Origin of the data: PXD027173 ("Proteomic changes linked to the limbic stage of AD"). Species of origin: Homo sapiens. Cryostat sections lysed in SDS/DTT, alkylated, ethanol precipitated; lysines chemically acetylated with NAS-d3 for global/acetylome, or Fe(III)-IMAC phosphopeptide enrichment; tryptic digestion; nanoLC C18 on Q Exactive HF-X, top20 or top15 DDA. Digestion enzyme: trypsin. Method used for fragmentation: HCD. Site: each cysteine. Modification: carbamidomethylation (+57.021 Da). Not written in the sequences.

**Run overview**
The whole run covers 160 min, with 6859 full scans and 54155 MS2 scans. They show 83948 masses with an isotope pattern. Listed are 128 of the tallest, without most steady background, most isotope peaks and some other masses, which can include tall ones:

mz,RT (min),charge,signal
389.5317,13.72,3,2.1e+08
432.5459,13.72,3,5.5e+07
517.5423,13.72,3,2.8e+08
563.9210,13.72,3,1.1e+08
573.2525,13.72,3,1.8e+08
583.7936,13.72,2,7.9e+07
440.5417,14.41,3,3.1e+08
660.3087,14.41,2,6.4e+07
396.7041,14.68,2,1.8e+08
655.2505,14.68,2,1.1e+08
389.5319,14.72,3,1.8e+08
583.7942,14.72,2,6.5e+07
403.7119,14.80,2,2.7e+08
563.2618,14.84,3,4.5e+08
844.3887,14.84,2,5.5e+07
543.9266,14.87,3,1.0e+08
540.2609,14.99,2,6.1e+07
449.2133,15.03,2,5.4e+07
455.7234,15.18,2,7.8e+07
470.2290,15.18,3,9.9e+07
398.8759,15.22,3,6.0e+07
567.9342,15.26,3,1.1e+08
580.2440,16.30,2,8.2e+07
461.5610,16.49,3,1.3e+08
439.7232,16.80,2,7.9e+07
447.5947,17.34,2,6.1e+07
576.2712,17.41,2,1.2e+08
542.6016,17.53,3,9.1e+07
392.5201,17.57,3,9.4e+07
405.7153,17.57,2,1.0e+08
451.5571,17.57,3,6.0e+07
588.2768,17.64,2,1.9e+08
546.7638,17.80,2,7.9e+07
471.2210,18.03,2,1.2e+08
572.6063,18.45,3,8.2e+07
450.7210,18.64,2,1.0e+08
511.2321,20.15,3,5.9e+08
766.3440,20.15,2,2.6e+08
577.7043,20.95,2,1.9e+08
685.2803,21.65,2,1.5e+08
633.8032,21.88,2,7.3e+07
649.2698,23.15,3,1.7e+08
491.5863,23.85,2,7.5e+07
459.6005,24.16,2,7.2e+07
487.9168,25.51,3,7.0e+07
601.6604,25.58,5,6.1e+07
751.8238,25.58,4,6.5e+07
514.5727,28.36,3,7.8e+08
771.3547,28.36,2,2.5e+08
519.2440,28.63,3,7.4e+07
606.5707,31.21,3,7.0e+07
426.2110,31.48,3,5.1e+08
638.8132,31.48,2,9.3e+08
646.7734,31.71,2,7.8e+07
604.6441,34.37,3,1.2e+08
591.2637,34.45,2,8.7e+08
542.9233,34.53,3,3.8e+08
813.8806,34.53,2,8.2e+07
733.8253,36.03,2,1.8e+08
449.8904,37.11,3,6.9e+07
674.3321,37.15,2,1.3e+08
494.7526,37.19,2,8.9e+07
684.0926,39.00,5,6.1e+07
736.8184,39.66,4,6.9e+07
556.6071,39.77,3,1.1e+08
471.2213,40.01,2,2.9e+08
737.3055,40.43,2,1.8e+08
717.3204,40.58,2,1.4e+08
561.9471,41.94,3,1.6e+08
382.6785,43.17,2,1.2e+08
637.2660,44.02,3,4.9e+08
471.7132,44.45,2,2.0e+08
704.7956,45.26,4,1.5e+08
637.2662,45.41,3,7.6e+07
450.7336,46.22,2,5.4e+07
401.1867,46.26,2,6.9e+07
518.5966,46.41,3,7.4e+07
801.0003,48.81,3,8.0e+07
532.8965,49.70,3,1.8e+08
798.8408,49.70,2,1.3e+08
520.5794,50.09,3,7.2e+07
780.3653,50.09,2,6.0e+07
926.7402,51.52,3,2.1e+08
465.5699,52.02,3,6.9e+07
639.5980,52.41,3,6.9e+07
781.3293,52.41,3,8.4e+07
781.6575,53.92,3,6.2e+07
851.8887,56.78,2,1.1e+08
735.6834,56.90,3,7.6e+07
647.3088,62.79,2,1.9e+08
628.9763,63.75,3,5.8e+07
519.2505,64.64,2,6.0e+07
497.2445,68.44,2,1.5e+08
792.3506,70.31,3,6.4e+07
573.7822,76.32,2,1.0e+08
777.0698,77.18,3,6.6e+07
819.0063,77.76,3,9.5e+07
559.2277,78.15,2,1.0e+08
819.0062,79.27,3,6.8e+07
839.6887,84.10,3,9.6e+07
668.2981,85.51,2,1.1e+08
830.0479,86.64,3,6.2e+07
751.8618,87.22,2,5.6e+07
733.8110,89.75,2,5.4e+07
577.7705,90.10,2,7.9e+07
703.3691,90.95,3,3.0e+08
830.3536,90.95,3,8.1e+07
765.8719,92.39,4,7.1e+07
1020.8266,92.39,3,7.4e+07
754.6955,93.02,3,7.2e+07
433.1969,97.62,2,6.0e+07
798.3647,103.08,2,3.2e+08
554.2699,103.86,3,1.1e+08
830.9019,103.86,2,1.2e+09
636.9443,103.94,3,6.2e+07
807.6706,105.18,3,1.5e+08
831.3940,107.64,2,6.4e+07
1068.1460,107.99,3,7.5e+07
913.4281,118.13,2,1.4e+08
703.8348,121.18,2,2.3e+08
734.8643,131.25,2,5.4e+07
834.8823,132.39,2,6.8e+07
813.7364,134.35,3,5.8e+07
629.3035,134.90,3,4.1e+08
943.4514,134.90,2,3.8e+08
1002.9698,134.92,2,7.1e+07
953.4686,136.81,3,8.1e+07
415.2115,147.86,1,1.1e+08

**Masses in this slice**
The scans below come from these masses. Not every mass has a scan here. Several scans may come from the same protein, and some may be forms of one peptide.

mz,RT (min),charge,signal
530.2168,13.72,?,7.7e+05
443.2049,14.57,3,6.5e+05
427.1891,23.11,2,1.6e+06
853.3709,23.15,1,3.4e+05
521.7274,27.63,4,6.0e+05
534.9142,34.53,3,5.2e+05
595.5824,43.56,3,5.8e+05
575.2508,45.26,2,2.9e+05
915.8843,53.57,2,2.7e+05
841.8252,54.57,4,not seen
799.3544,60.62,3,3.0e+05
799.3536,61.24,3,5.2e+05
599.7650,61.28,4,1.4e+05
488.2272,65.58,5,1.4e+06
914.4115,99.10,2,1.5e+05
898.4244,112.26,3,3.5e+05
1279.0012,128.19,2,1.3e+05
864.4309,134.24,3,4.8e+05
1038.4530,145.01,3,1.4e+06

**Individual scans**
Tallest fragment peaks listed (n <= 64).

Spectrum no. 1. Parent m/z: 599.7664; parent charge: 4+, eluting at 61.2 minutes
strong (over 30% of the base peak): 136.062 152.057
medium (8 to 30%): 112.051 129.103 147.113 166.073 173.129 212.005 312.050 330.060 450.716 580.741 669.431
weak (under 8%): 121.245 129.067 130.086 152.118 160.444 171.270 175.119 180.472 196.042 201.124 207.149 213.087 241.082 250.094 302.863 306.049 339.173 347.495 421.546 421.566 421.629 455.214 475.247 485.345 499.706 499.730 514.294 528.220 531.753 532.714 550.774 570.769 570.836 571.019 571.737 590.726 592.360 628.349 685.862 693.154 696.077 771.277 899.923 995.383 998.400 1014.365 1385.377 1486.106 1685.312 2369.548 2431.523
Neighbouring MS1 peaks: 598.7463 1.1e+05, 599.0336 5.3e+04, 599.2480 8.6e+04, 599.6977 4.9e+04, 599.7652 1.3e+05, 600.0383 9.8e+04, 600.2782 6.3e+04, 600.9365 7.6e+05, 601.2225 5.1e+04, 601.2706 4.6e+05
Peptide: QEEIDES(ph)DDDLDDKPSPIKK (90%)
Source protein: Arf-GAP with SH3 domain, ANK repeat and PH domain-containing protein 1 (ASAP1, Q9ULH1)
Fragment annotation: 129.103 y1-H2O, 669.431 y6, 147.113 y1, 899.923 y16-H3PO4(2+), 685.862 y12(2+), 241.082 b2-NH3, 628.349 y11(2+), 570.836 y10(2+), 130.086 y1-NH3, 485.345 y4, 514.294 y9(2+)

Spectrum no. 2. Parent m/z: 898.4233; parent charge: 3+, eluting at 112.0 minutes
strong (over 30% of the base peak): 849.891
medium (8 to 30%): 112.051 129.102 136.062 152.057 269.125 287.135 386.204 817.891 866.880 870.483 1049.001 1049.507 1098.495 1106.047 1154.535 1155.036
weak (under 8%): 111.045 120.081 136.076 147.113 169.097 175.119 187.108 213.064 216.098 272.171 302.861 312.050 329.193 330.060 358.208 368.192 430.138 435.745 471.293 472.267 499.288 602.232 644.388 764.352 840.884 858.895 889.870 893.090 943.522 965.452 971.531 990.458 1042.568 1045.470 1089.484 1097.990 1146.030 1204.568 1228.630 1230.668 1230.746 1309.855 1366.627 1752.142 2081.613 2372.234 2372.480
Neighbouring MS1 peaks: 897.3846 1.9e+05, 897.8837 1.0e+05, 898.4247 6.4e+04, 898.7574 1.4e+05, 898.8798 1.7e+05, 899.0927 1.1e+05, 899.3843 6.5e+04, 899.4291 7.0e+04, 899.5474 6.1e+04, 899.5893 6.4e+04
Peptide: AGSAVISEEGRS(ph)PGSGEATPEAWVIR (60%); or AGSAVISEEGRSPGS(ph)GEATPEAWVIR (15%); or AGSAVIS(ph)EEGRSPGSGEATPEAWVIR (10%)
Positional isomers that this scan does not fully resolve.
Source protein: Diacylglycerol kinase theta (DGKQ, P52824)
Fragment annotation under the best match: 1155.036 y21(2+) iso1, 870.483 y7, 386.204 b5, 287.135 b4, 1049.507 y20-H3PO4(2+) iso1, 269.125 b4-H2O, 1154.535 y21(2+), 1049.001 y20-H3PO4(2+), 1097.990 y20(2+), 358.208 a5, 175.119 y1, 435.745 y7(2+), 1146.030 y21-NH3(2+), 499.288 b6, 1042.568 y9, 1089.484 y20-NH3(2+), 971.531 y8, 216.098 b3, 471.293 a6, 1228.630 y11, 644.388 y5, 1045.470 y19-H2O(2+), 368.192 b5-H2O

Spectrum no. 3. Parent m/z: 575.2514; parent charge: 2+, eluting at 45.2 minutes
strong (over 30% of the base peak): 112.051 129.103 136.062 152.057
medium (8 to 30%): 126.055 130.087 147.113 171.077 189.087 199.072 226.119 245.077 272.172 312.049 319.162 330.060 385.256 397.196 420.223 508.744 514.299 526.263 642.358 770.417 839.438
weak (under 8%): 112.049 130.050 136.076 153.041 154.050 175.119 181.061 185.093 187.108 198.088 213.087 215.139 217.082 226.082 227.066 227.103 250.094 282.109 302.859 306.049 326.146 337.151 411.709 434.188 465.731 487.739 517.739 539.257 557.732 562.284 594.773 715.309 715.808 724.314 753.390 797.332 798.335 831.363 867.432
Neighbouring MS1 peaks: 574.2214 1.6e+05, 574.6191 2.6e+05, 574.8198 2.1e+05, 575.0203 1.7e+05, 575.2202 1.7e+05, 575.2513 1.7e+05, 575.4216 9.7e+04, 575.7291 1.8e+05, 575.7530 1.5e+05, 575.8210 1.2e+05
Peptide: DPS(ph)QQELPR (99%)
Source protein: Fatty acid synthase (FASN, P49327)
Fragment annotation: 420.223 y7-H3PO4(2+), 272.172 y2, 514.299 y4, 642.358 y5, 770.417 y6, 385.256 y3, 839.438 y7-H3PO4, 526.263 parent-H3PO4(2+), 282.109 b3-H3PO4, 185.093 a2, 517.739 y8(2+), 753.390 y6-NH3, 213.087 b2, 175.119 y1

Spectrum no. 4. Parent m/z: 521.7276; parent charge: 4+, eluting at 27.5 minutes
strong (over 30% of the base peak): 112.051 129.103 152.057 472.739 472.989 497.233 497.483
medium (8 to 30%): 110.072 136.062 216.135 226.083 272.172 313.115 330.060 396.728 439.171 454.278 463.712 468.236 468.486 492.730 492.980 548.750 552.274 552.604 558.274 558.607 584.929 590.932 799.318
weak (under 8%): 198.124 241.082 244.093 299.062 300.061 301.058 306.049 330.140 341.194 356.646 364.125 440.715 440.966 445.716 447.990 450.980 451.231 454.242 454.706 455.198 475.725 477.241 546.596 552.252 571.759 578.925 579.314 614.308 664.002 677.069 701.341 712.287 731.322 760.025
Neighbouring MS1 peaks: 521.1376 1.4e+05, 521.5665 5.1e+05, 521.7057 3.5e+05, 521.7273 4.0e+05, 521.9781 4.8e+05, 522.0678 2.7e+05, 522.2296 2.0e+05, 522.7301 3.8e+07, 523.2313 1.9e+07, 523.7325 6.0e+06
Peptide: SKEEQELHDIHS(ph)TRS(ph)K (55%); or SKEEQELHDIHS(ph)T(ph)RSK (20%); or SKEEQELHDIHST(ph)RS(ph)K (15%)
Positional isomers that this scan does not fully resolve.
Source protein: Neuronal membrane glycoprotein M6-a (GPM6A, P51674)
Fragment annotation under the best match: 129.103 y1-H2O, 497.483 parent-H3PO4(4+) iso1, 497.233 parent-H3PO4(4+), 216.135 b2, 548.750 b9(2+), 110.072 imm. H, 590.932 b14(3+), 571.759 y9-H3PO4(2+), 731.322 b6, 445.716 y7-H3PO4(2+), 198.124 b2-H2O, 330.140 y7(3+)

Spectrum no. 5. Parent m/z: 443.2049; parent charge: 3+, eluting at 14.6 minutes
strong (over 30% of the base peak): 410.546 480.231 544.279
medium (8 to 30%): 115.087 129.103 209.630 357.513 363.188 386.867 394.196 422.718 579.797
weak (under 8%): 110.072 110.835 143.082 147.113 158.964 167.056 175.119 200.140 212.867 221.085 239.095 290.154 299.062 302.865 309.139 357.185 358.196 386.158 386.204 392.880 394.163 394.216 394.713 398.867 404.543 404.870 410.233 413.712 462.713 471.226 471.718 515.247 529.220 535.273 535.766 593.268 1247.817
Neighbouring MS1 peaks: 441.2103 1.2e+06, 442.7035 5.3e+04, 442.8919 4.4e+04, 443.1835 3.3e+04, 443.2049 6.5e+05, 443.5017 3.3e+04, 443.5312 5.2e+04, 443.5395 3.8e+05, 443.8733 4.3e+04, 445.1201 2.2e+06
Peptide: AAKDEVS(ph)ESRR (65%); or AAKDEVSES(ph)RR (30%)
Positional isomers that this scan does not fully resolve.
Source protein: Neurofilament light polypeptide (NEFL, P07196)
Fragment annotation under the best match: 410.546 parent-H3PO4(3+), 480.231 y8-H3PO4(2+), 544.279 y9-H3PO4(2+), 209.630 y3(2+), 422.718 y7-H3PO4(2+), 115.087 a2, 579.797 y10-H3PO4(2+), 358.196 y6-H3PO4(2+), 143.082 b2, 175.119 y1, 200.140 internal-AK, 386.204 b4, 593.268 y9(2+), 529.220 y8(2+), 515.247 b5

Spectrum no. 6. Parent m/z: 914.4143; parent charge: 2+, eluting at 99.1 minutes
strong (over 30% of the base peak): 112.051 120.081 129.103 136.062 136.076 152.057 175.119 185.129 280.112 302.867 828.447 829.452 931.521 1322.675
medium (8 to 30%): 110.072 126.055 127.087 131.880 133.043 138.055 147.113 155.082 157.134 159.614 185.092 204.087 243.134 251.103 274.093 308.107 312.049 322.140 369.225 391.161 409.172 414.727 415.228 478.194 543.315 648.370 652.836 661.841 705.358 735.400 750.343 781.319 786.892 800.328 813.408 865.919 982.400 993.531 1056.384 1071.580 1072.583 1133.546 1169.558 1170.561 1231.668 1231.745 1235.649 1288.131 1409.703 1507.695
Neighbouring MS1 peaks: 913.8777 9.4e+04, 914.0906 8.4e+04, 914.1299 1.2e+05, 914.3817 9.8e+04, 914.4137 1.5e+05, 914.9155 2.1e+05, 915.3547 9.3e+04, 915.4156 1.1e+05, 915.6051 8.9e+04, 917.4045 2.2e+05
Peptide: SAYSSYS(ph)APVSSSLSVR (90%)
Source protein: Neurofilament light polypeptide (NEFL, P07196)
Fragment annotation: 931.521 y9, 136.076 imm. Y, 175.119 y1, 735.400 y7, 1170.561 y11 iso1, 648.370 y6, 1071.580 y11-H3PO4, 409.172 b4, 391.161 b4-H2O, 478.194 b5-H2O, 322.140 b3, 1169.558 y11

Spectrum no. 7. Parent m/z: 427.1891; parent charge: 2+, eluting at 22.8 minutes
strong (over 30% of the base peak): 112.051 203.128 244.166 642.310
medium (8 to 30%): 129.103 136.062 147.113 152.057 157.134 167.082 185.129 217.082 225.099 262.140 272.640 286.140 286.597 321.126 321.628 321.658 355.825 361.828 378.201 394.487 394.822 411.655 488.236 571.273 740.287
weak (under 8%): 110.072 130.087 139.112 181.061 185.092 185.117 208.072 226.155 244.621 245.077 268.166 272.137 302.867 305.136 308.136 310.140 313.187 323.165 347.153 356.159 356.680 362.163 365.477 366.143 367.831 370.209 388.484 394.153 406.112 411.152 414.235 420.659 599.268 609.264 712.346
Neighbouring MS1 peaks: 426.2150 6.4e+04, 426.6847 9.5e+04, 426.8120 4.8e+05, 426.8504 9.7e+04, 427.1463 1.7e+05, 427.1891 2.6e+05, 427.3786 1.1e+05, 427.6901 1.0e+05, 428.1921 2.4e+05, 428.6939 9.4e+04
Peptide: LAT(ph)PEDK (99%)
Source protein: Septin-5 (SEPTIN5, Q99719) (or a close relative)
Fragment annotation: 642.310 y6-H3PO4, 488.236 y4, 571.273 y5-H3PO4, 157.134 a2, 185.129 b2, 129.103 y1-H2O, 286.140 y5-H3PO4(2+), 262.140 y2, 147.113 y1, 321.658 y6-H3PO4(2+), 740.287 y6, 378.201 parent-H3PO4(2+), 130.087 y1-NH3, 366.143 b3, 244.621 y4(2+), 268.166 b3-H3PO4

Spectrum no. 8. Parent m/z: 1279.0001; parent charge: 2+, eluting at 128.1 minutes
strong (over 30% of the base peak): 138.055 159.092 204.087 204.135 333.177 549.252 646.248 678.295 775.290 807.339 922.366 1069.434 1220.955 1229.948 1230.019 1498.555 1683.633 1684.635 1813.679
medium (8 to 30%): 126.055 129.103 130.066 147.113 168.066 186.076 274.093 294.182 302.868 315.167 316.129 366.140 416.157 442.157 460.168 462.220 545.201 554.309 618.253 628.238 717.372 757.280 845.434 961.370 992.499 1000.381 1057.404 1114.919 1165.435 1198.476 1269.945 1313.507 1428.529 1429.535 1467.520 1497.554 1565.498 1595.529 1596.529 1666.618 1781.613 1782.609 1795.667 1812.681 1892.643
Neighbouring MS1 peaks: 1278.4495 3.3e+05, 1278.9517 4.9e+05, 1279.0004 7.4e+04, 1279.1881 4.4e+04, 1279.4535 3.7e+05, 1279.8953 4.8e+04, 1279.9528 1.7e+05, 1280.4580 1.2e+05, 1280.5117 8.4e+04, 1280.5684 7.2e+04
Peptide: FGIHVYQFPECDS(ph)DEDEDFK (90%)
Source protein: Septin-5 (SEPTIN5, Q99719)
Fragment annotation: 1230.019 parent-H3PO4(2+), 992.499 b8, 129.103 y1-H2O, 294.182 y2, 554.309 b5, 845.434 b7, 147.113 y1, 1467.520 y12-H3PO4, 1565.498 y12, 717.372 b6

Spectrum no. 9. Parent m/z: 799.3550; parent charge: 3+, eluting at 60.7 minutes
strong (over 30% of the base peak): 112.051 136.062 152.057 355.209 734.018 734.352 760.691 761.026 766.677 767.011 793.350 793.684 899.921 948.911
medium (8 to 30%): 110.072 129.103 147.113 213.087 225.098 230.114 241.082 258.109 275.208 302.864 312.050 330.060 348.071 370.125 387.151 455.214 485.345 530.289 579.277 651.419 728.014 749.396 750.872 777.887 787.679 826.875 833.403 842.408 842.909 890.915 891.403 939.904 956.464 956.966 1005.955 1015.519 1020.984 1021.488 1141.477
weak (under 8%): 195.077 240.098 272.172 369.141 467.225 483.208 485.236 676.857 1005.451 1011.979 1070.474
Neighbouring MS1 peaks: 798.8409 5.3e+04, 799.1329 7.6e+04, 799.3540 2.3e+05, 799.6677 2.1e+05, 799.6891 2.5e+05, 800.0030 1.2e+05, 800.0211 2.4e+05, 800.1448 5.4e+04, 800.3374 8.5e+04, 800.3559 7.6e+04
Peptide: QEEIDESDDDLDDKPS(ph)PIKK (99%)
Source protein: Arf-GAP with SH3 domain, ANK repeat and PH domain-containing protein 1 (ASAP1, Q9ULH1)
Fragment annotation: 793.684 parent-NH3(3+), 899.921 y16-H3PO4(2+), 793.350 parent-H2O(3+), 948.911 y16(2+), 241.082 b2-NH3, 370.125 b3-NH3, 129.103 y1-H2O, 1021.488 y18-H3PO4(2+) iso1, 956.966 y17-H3PO4(2+) iso1, 842.909 y15-H3PO4(2+) iso1, 258.109 b2, 777.887 y14-H3PO4(2+), 230.114 a2, 387.151 b3, 826.875 y14(2+), 842.408 y15-H3PO4(2+), 956.464 y17-H3PO4(2+), 147.113 y1, 749.396 y6, 891.403 y15(2+), 1020.984 y18-H3PO4(2+), 1005.955 y17(2+) iso1, 275.208 y2, 485.345 y4, 651.419 y6-H3PO4, 939.904 y16-H2O(2+), 369.141 b3-H2O, 240.098 b2-H2O, 483.208 b4-NH3, 1005.451 y17(2+), 676.857 y12-H3PO4(2+)

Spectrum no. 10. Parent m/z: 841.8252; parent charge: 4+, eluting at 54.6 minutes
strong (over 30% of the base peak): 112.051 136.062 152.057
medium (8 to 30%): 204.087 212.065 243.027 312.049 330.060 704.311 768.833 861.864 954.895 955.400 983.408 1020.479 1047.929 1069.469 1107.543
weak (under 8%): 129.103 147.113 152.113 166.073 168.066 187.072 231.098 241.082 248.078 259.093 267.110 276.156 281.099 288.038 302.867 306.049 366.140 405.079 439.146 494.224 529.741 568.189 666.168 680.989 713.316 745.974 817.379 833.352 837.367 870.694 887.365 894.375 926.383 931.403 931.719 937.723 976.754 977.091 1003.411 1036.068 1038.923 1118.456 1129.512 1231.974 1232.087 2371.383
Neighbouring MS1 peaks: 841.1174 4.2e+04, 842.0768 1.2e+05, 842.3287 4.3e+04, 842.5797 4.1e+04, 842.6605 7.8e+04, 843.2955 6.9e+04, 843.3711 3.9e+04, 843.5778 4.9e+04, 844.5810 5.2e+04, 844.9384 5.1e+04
Peptide: EES(ph)EEAKEEEEGGEGEEGEETKEAEEEEK (90%)
Source protein: Neurofilament light polypeptide (NEFL, P07196)
Fragment annotation: 861.864 y15(2+), 983.408 y18(2+), 955.400 y17(2+) iso1, 1047.929 y19(2+), 704.311 y12(2+), 768.833 y13(2+), 954.895 y17(2+), 894.375 y24(3+), 129.103 y1-H2O, 870.694 y23(3+), 241.082 b2-H2O, 147.113 y1, 833.352 y14(2+), 276.156 y2, 926.383 y16(2+), 1038.923 y19-H2O(2+), 231.098 a2, 666.168 b5-H2O, 1036.068 y27(3+), 259.093 b2

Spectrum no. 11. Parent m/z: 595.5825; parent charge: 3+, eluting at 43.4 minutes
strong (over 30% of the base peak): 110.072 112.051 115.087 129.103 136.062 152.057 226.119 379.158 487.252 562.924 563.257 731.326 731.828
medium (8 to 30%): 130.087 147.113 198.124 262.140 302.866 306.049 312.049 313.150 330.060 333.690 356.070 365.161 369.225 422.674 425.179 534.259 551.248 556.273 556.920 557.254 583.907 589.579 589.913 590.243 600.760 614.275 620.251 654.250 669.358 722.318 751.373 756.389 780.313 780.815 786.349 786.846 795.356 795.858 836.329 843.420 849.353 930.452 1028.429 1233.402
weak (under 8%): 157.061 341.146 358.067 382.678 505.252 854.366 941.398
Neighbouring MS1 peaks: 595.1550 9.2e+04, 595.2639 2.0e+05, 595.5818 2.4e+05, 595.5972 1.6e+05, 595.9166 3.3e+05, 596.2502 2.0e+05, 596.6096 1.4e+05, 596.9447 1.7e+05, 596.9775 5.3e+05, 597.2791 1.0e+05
Peptide: PQSFCHSSSIS(ph)PQDK (99%)
Source protein: Arf-GAP with SH3 domain, ANK repeat and PH domain-containing protein 1 (ASAP1, Q9ULH1)
Fragment annotation: 226.119 b2, 563.257 parent-H3PO4(3+) iso1, 487.252 y4, 562.924 parent-H3PO4(3+), 731.828 y13-H3PO4(2+) iso1, 731.326 y13-H3PO4(2+), 110.072 imm. H, 379.158 b6(2+), 129.103 y1-H2O, 147.113 y1, 262.140 y2, 843.420 y8-H3PO4, 930.452 y9-H3PO4, 422.674 b7(2+), 590.243 parent-NH3(3+) iso1, 198.124 a2, 780.815 y13(2+) iso1, 780.313 y13(2+), 589.913 parent-NH3(3+), 795.858 y14-H3PO4(2+) iso1, 130.087 y1-NH3, 600.760 b11-H3PO4(2+), 795.356 y14-H3PO4(2+), 556.273 y5-H3PO4, 756.389 y7-H3PO4, 1028.429 y9, 589.579 parent-H2O(3+), 313.150 b3, 669.358 y6-H3PO4, 654.250 y5, 620.251 b5, 614.275 y11-H3PO4(2+), 534.259 y10-H3PO4(2+), 854.366 y7, 341.146 internal-PQD, 941.398 y8

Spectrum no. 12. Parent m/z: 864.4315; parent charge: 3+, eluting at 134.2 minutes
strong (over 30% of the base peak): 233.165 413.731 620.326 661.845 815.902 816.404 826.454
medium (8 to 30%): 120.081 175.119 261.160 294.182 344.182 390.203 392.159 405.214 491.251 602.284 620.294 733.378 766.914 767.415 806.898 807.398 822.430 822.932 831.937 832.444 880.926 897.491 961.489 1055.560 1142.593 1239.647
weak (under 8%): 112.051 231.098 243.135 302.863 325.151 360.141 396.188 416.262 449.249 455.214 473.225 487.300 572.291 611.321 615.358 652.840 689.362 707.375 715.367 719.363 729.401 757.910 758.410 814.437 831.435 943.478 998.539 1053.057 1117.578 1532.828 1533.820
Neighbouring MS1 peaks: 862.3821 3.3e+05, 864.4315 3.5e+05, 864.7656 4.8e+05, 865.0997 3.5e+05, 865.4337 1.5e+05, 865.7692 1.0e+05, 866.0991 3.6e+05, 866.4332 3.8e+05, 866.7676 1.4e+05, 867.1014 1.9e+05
Peptide: FLETELVEPLT(ph)PSGTAPNQAQLR (99%)
Source protein: Receptor tyrosine-protein kinase erbB-4 (ERBB4, Q15303)
Fragment annotation: 826.454 y7, 816.404 y15(2+) iso1, 233.165 a2, 815.902 y15(2+), 413.731 y7(2+), 620.326 y12(2+), 661.845 y13-H3PO4(2+), 767.415 y15-H3PO4(2+) iso1, 766.914 y15-H3PO4(2+), 1239.647 y12, 261.160 b2, 897.491 y8, 392.159 internal-PLT(ph), 120.081 imm. F, 1055.560 y10, 961.489 b8, 807.398 y15-H2O(2+) iso1, 733.378 b6, 390.203 b3, 832.444 b7, 806.898 y15-H2O(2+), 620.294 b5, 344.182 internal-LET, 175.119 y1, 1142.593 y11, 602.284 b5-H2O, 405.214 y7-NH3(2+), 831.937 y16-H3PO4(2+) iso1, 491.251 b4, 943.478 b8-H2O, 998.539 y9, 473.225 internal-LETE, 814.437 b7-H2O, 487.300 y4, 231.098 internal-ET, 715.367 b6-H2O, 449.249 y8(2+), 243.135 internal-LE, 611.321 y12-H2O(2+), 416.262 y3, 1533.820 y15-H3PO4 iso1, 831.435 y16-H3PO4(2+), 615.358 y5, 1532.828 y15-H3PO4, 729.401 y6, 360.141 internal-ETE

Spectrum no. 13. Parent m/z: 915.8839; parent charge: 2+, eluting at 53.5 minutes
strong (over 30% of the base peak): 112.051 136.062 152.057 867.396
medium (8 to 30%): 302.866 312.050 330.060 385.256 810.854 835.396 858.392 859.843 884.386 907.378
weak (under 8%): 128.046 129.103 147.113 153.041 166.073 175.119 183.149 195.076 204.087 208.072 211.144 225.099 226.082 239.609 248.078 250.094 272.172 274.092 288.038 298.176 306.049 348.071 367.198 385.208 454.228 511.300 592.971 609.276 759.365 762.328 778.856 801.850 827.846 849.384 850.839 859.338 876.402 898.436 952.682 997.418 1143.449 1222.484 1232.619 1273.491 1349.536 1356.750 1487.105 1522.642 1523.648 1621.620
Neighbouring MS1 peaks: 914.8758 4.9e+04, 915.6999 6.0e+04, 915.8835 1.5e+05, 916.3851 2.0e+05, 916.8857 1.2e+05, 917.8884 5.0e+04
Peptide: LPSSSSEM(ox)GSQDGS(ph)PLR (90%)
Source protein: Glutathione hydrolase 7 (GGT7, Q9UJ14)
Fragment annotation: 385.256 y3, 175.119 y1, 183.149 a2, 211.144 b2, 511.300 y5-H3PO4, 609.276 y5, 1523.648 y15-H3PO4 iso1, 898.436 y9-H3PO4, 859.338 y16(2+), 367.198 b4-H2O, 385.208 b4, 1222.484 b12, 298.176 b3, 454.228 b5-H2O, 1143.449 y10, 1522.642 y15-H3PO4

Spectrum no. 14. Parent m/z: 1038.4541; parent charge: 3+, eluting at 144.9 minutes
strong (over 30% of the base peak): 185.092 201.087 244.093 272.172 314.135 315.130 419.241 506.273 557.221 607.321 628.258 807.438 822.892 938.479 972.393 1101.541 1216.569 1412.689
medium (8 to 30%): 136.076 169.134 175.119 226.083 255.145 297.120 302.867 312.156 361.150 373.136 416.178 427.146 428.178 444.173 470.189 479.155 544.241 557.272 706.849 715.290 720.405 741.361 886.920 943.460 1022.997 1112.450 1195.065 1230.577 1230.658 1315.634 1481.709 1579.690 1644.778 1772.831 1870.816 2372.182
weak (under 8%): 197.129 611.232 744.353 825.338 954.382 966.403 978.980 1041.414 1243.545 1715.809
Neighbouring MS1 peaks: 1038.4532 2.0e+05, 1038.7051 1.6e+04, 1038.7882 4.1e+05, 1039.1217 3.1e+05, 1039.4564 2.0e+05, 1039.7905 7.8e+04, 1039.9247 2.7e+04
Peptide: (ac)-AAENEASQESALGAYS(ph)PVDYMSITSFPR (99%)
Source protein: Glutathione hydrolase 7 (GGT7, Q9UJ14)
Fragment annotation: 557.221 b5, 607.321 y5, 272.172 y2, 807.438 y7, 1216.569 y10, 938.479 y8, 1412.689 y12, 1101.541 y9, 628.258 b6, 972.393 b9, 244.093 internal-EN, 185.092 b2, 315.130 internal-AEN, 506.273 y4, 314.135 b3, 201.087 internal-AE, 419.241 y3, 822.892 y14-H3PO4(2+), 428.178 b4, 886.920 y16-H3PO4(2+), 706.849 y12(2+), 741.361 y13-H3PO4(2+), 136.076 imm. Y, 1644.778 y14-H3PO4, 720.405 y6, 1772.831 y16-H3PO4, 715.290 b7, 444.173 internal-AENE, 1112.450 b11-H2O, 226.083 internal-EN-H2O, 943.460 y17-H3PO4(2+), 1579.690 y13, 1870.816 y16, 175.119 y1, 416.178 internal-EASQ, 1481.709 y13-H3PO4, 373.136 internal-ENE, 312.156 internal-PVD, 479.155 internal-S(ph)PVD, 297.120 internal-AEN-H2O, 1315.634 y11, 169.134 internal-PV-CO, 255.145 y2-NH3, 825.338 b8-H2O, 1243.545 b12, 1041.414 b10-H2O, 1715.809 y15-H3PO4, 978.980 y18-H3PO4(2+), 197.129 internal-PV, 611.232 b6-NH3, 954.382 b9-H2O

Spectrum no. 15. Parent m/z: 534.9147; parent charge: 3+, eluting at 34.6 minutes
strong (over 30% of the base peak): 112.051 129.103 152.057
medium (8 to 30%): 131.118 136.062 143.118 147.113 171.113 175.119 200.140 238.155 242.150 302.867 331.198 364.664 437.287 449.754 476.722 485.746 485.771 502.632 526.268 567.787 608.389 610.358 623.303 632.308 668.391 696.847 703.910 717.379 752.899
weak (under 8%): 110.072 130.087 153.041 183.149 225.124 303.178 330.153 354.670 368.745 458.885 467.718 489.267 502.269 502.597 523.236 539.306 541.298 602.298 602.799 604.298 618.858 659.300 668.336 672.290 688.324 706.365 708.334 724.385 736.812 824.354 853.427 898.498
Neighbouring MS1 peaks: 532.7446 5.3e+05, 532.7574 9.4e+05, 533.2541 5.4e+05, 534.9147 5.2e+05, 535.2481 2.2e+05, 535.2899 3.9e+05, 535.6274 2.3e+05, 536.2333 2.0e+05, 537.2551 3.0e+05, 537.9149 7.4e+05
Peptide: LQET(ph)PTEANHVQR (99%)
Source protein: Sodium/hydrogen exchanger 9B2 (SLC9B2, Q86UD5)
Fragment annotation: 526.268 y9(2+), 567.787 y10-H3PO4(2+), 242.150 b2, 632.308 y11-H3PO4(2+), 175.119 y1, 225.124 b2-NH3, 303.178 y2, 724.385 y6, 672.290 y11-H2O(2+), 539.306 y4, 853.427 y7, 110.072 imm. H, 736.812 y12-NH3(2+)

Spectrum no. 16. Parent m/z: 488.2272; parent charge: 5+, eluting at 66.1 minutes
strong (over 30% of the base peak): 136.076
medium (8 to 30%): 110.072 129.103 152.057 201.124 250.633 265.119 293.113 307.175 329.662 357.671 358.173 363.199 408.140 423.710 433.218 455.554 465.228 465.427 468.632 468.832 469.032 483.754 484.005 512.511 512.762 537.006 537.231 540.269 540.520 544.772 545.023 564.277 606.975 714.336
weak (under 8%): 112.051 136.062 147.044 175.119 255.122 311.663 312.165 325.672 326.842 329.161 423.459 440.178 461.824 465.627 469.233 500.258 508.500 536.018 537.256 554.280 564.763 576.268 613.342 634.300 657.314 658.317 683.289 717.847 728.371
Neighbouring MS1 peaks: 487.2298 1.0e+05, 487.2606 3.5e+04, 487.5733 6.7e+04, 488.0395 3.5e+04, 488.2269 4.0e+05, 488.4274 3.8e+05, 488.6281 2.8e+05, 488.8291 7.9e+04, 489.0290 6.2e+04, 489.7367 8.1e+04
Peptide: YEDIKS(ph)KEEQELHDIHSTR (99%)
Source protein: Neuronal membrane glycoprotein M6-a (GPM6A, P51674)
Fragment annotation: 136.076 imm. Y, 307.175 y5(2+), 265.119 a2, 468.832 parent-H3PO4(5+) iso1, 468.632 parent-H3PO4(5+), 363.199 y3, 469.032 parent-H3PO4(5+) iso2, 433.218 y7(2+), 455.554 y11(3+), 250.633 y4(2+), 110.072 imm. H, 293.113 b2, 408.140 b3, 537.231 b8(2+), 500.258 y4, 554.280 y9(2+), 469.233 parent-H3PO4(5+) iso3, 728.371 y6, 175.119 y1, 613.342 y5, 326.842 y8(3+)

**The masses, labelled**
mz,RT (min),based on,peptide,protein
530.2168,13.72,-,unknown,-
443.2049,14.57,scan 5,AAKDEVS(ph)ESRR (site uncertain),NEFL
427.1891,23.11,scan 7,LAT(ph)PEDK,SEPTIN5 (or a close relative)
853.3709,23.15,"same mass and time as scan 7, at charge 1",LAT(ph)PEDK,SEPTIN5 (or a close relative)
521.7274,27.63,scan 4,SKEEQELHDIHS(ph)TRS(ph)K (site uncertain),GPM6A
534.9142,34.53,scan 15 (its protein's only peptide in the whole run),LQET(ph)PTEANHVQR,SLC9B2 (rests on one peptide)
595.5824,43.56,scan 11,PQSFCHSSSIS(ph)PQDK,ASAP1
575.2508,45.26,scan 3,DPS(ph)QQELPR,FASN
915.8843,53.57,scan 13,LPSSSSEM(ox)GSQDGS(ph)PLR,GGT7
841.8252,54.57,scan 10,EES(ph)EEAKEEEEGGEGEEGEETKEAEEEEK,NEFL
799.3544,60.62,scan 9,QEEIDESDDDLDDKPS(ph)PIKK,ASAP1
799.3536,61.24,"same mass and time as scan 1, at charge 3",QEEIDES(ph)DDDLDDKPSPIKK,ASAP1
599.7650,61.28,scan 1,QEEIDES(ph)DDDLDDKPSPIKK,ASAP1
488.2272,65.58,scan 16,YEDIKS(ph)KEEQELHDIHSTR,GPM6A
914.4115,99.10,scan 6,SAYSSYS(ph)APVSSSLSVR,NEFL
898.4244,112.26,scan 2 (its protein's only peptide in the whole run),AGSAVISEEGRS(ph)PGSGEATPEAWVIR (site uncertain),DGKQ (rests on one peptide)
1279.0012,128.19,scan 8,FGIHVYQFPECDS(ph)DEDEDFK,SEPTIN5
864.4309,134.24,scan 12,FLETELVEPLT(ph)PSGTAPNQAQLR,ERBB4
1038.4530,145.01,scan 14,(ac)-AAENEASQESALGAYS(ph)PVDYMSITSFPR,GGT7

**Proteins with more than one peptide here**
- Scans 1, 9 and 11: 2 peptides of Arf-GAP with SH3 domain, ANK repeat and PH domain-containing protein 1 (ASAP1, Q9ULH1). These scans cover residues 711-730 and 736-750 of its 1129 residues.
- Scans 4 and 16: 2 peptides of Neuronal membrane glycoprotein M6-a (GPM6A, P51674). These scans cover residues 251-271 of its 278 residues.
- Scans 5, 6 and 10: 3 peptides of Neurofilament light polypeptide (NEFL, P07196). These scans cover residues 38-54, 300-310 and 500-528 of its 543 residues.
- Scans 7 and 8: 2 peptides of Septin-5 (SEPTIN5, Q99719). These scans cover residues 11-17 and 213-232 of its 369 residues. 1 of the peptides could also come from a close relative.
- Scans 13 and 14: 2 peptides of Glutathione hydrolase 7 (GGT7, Q9UJ14). These scans cover residues 2-29 and 70-86 of its 662 residues.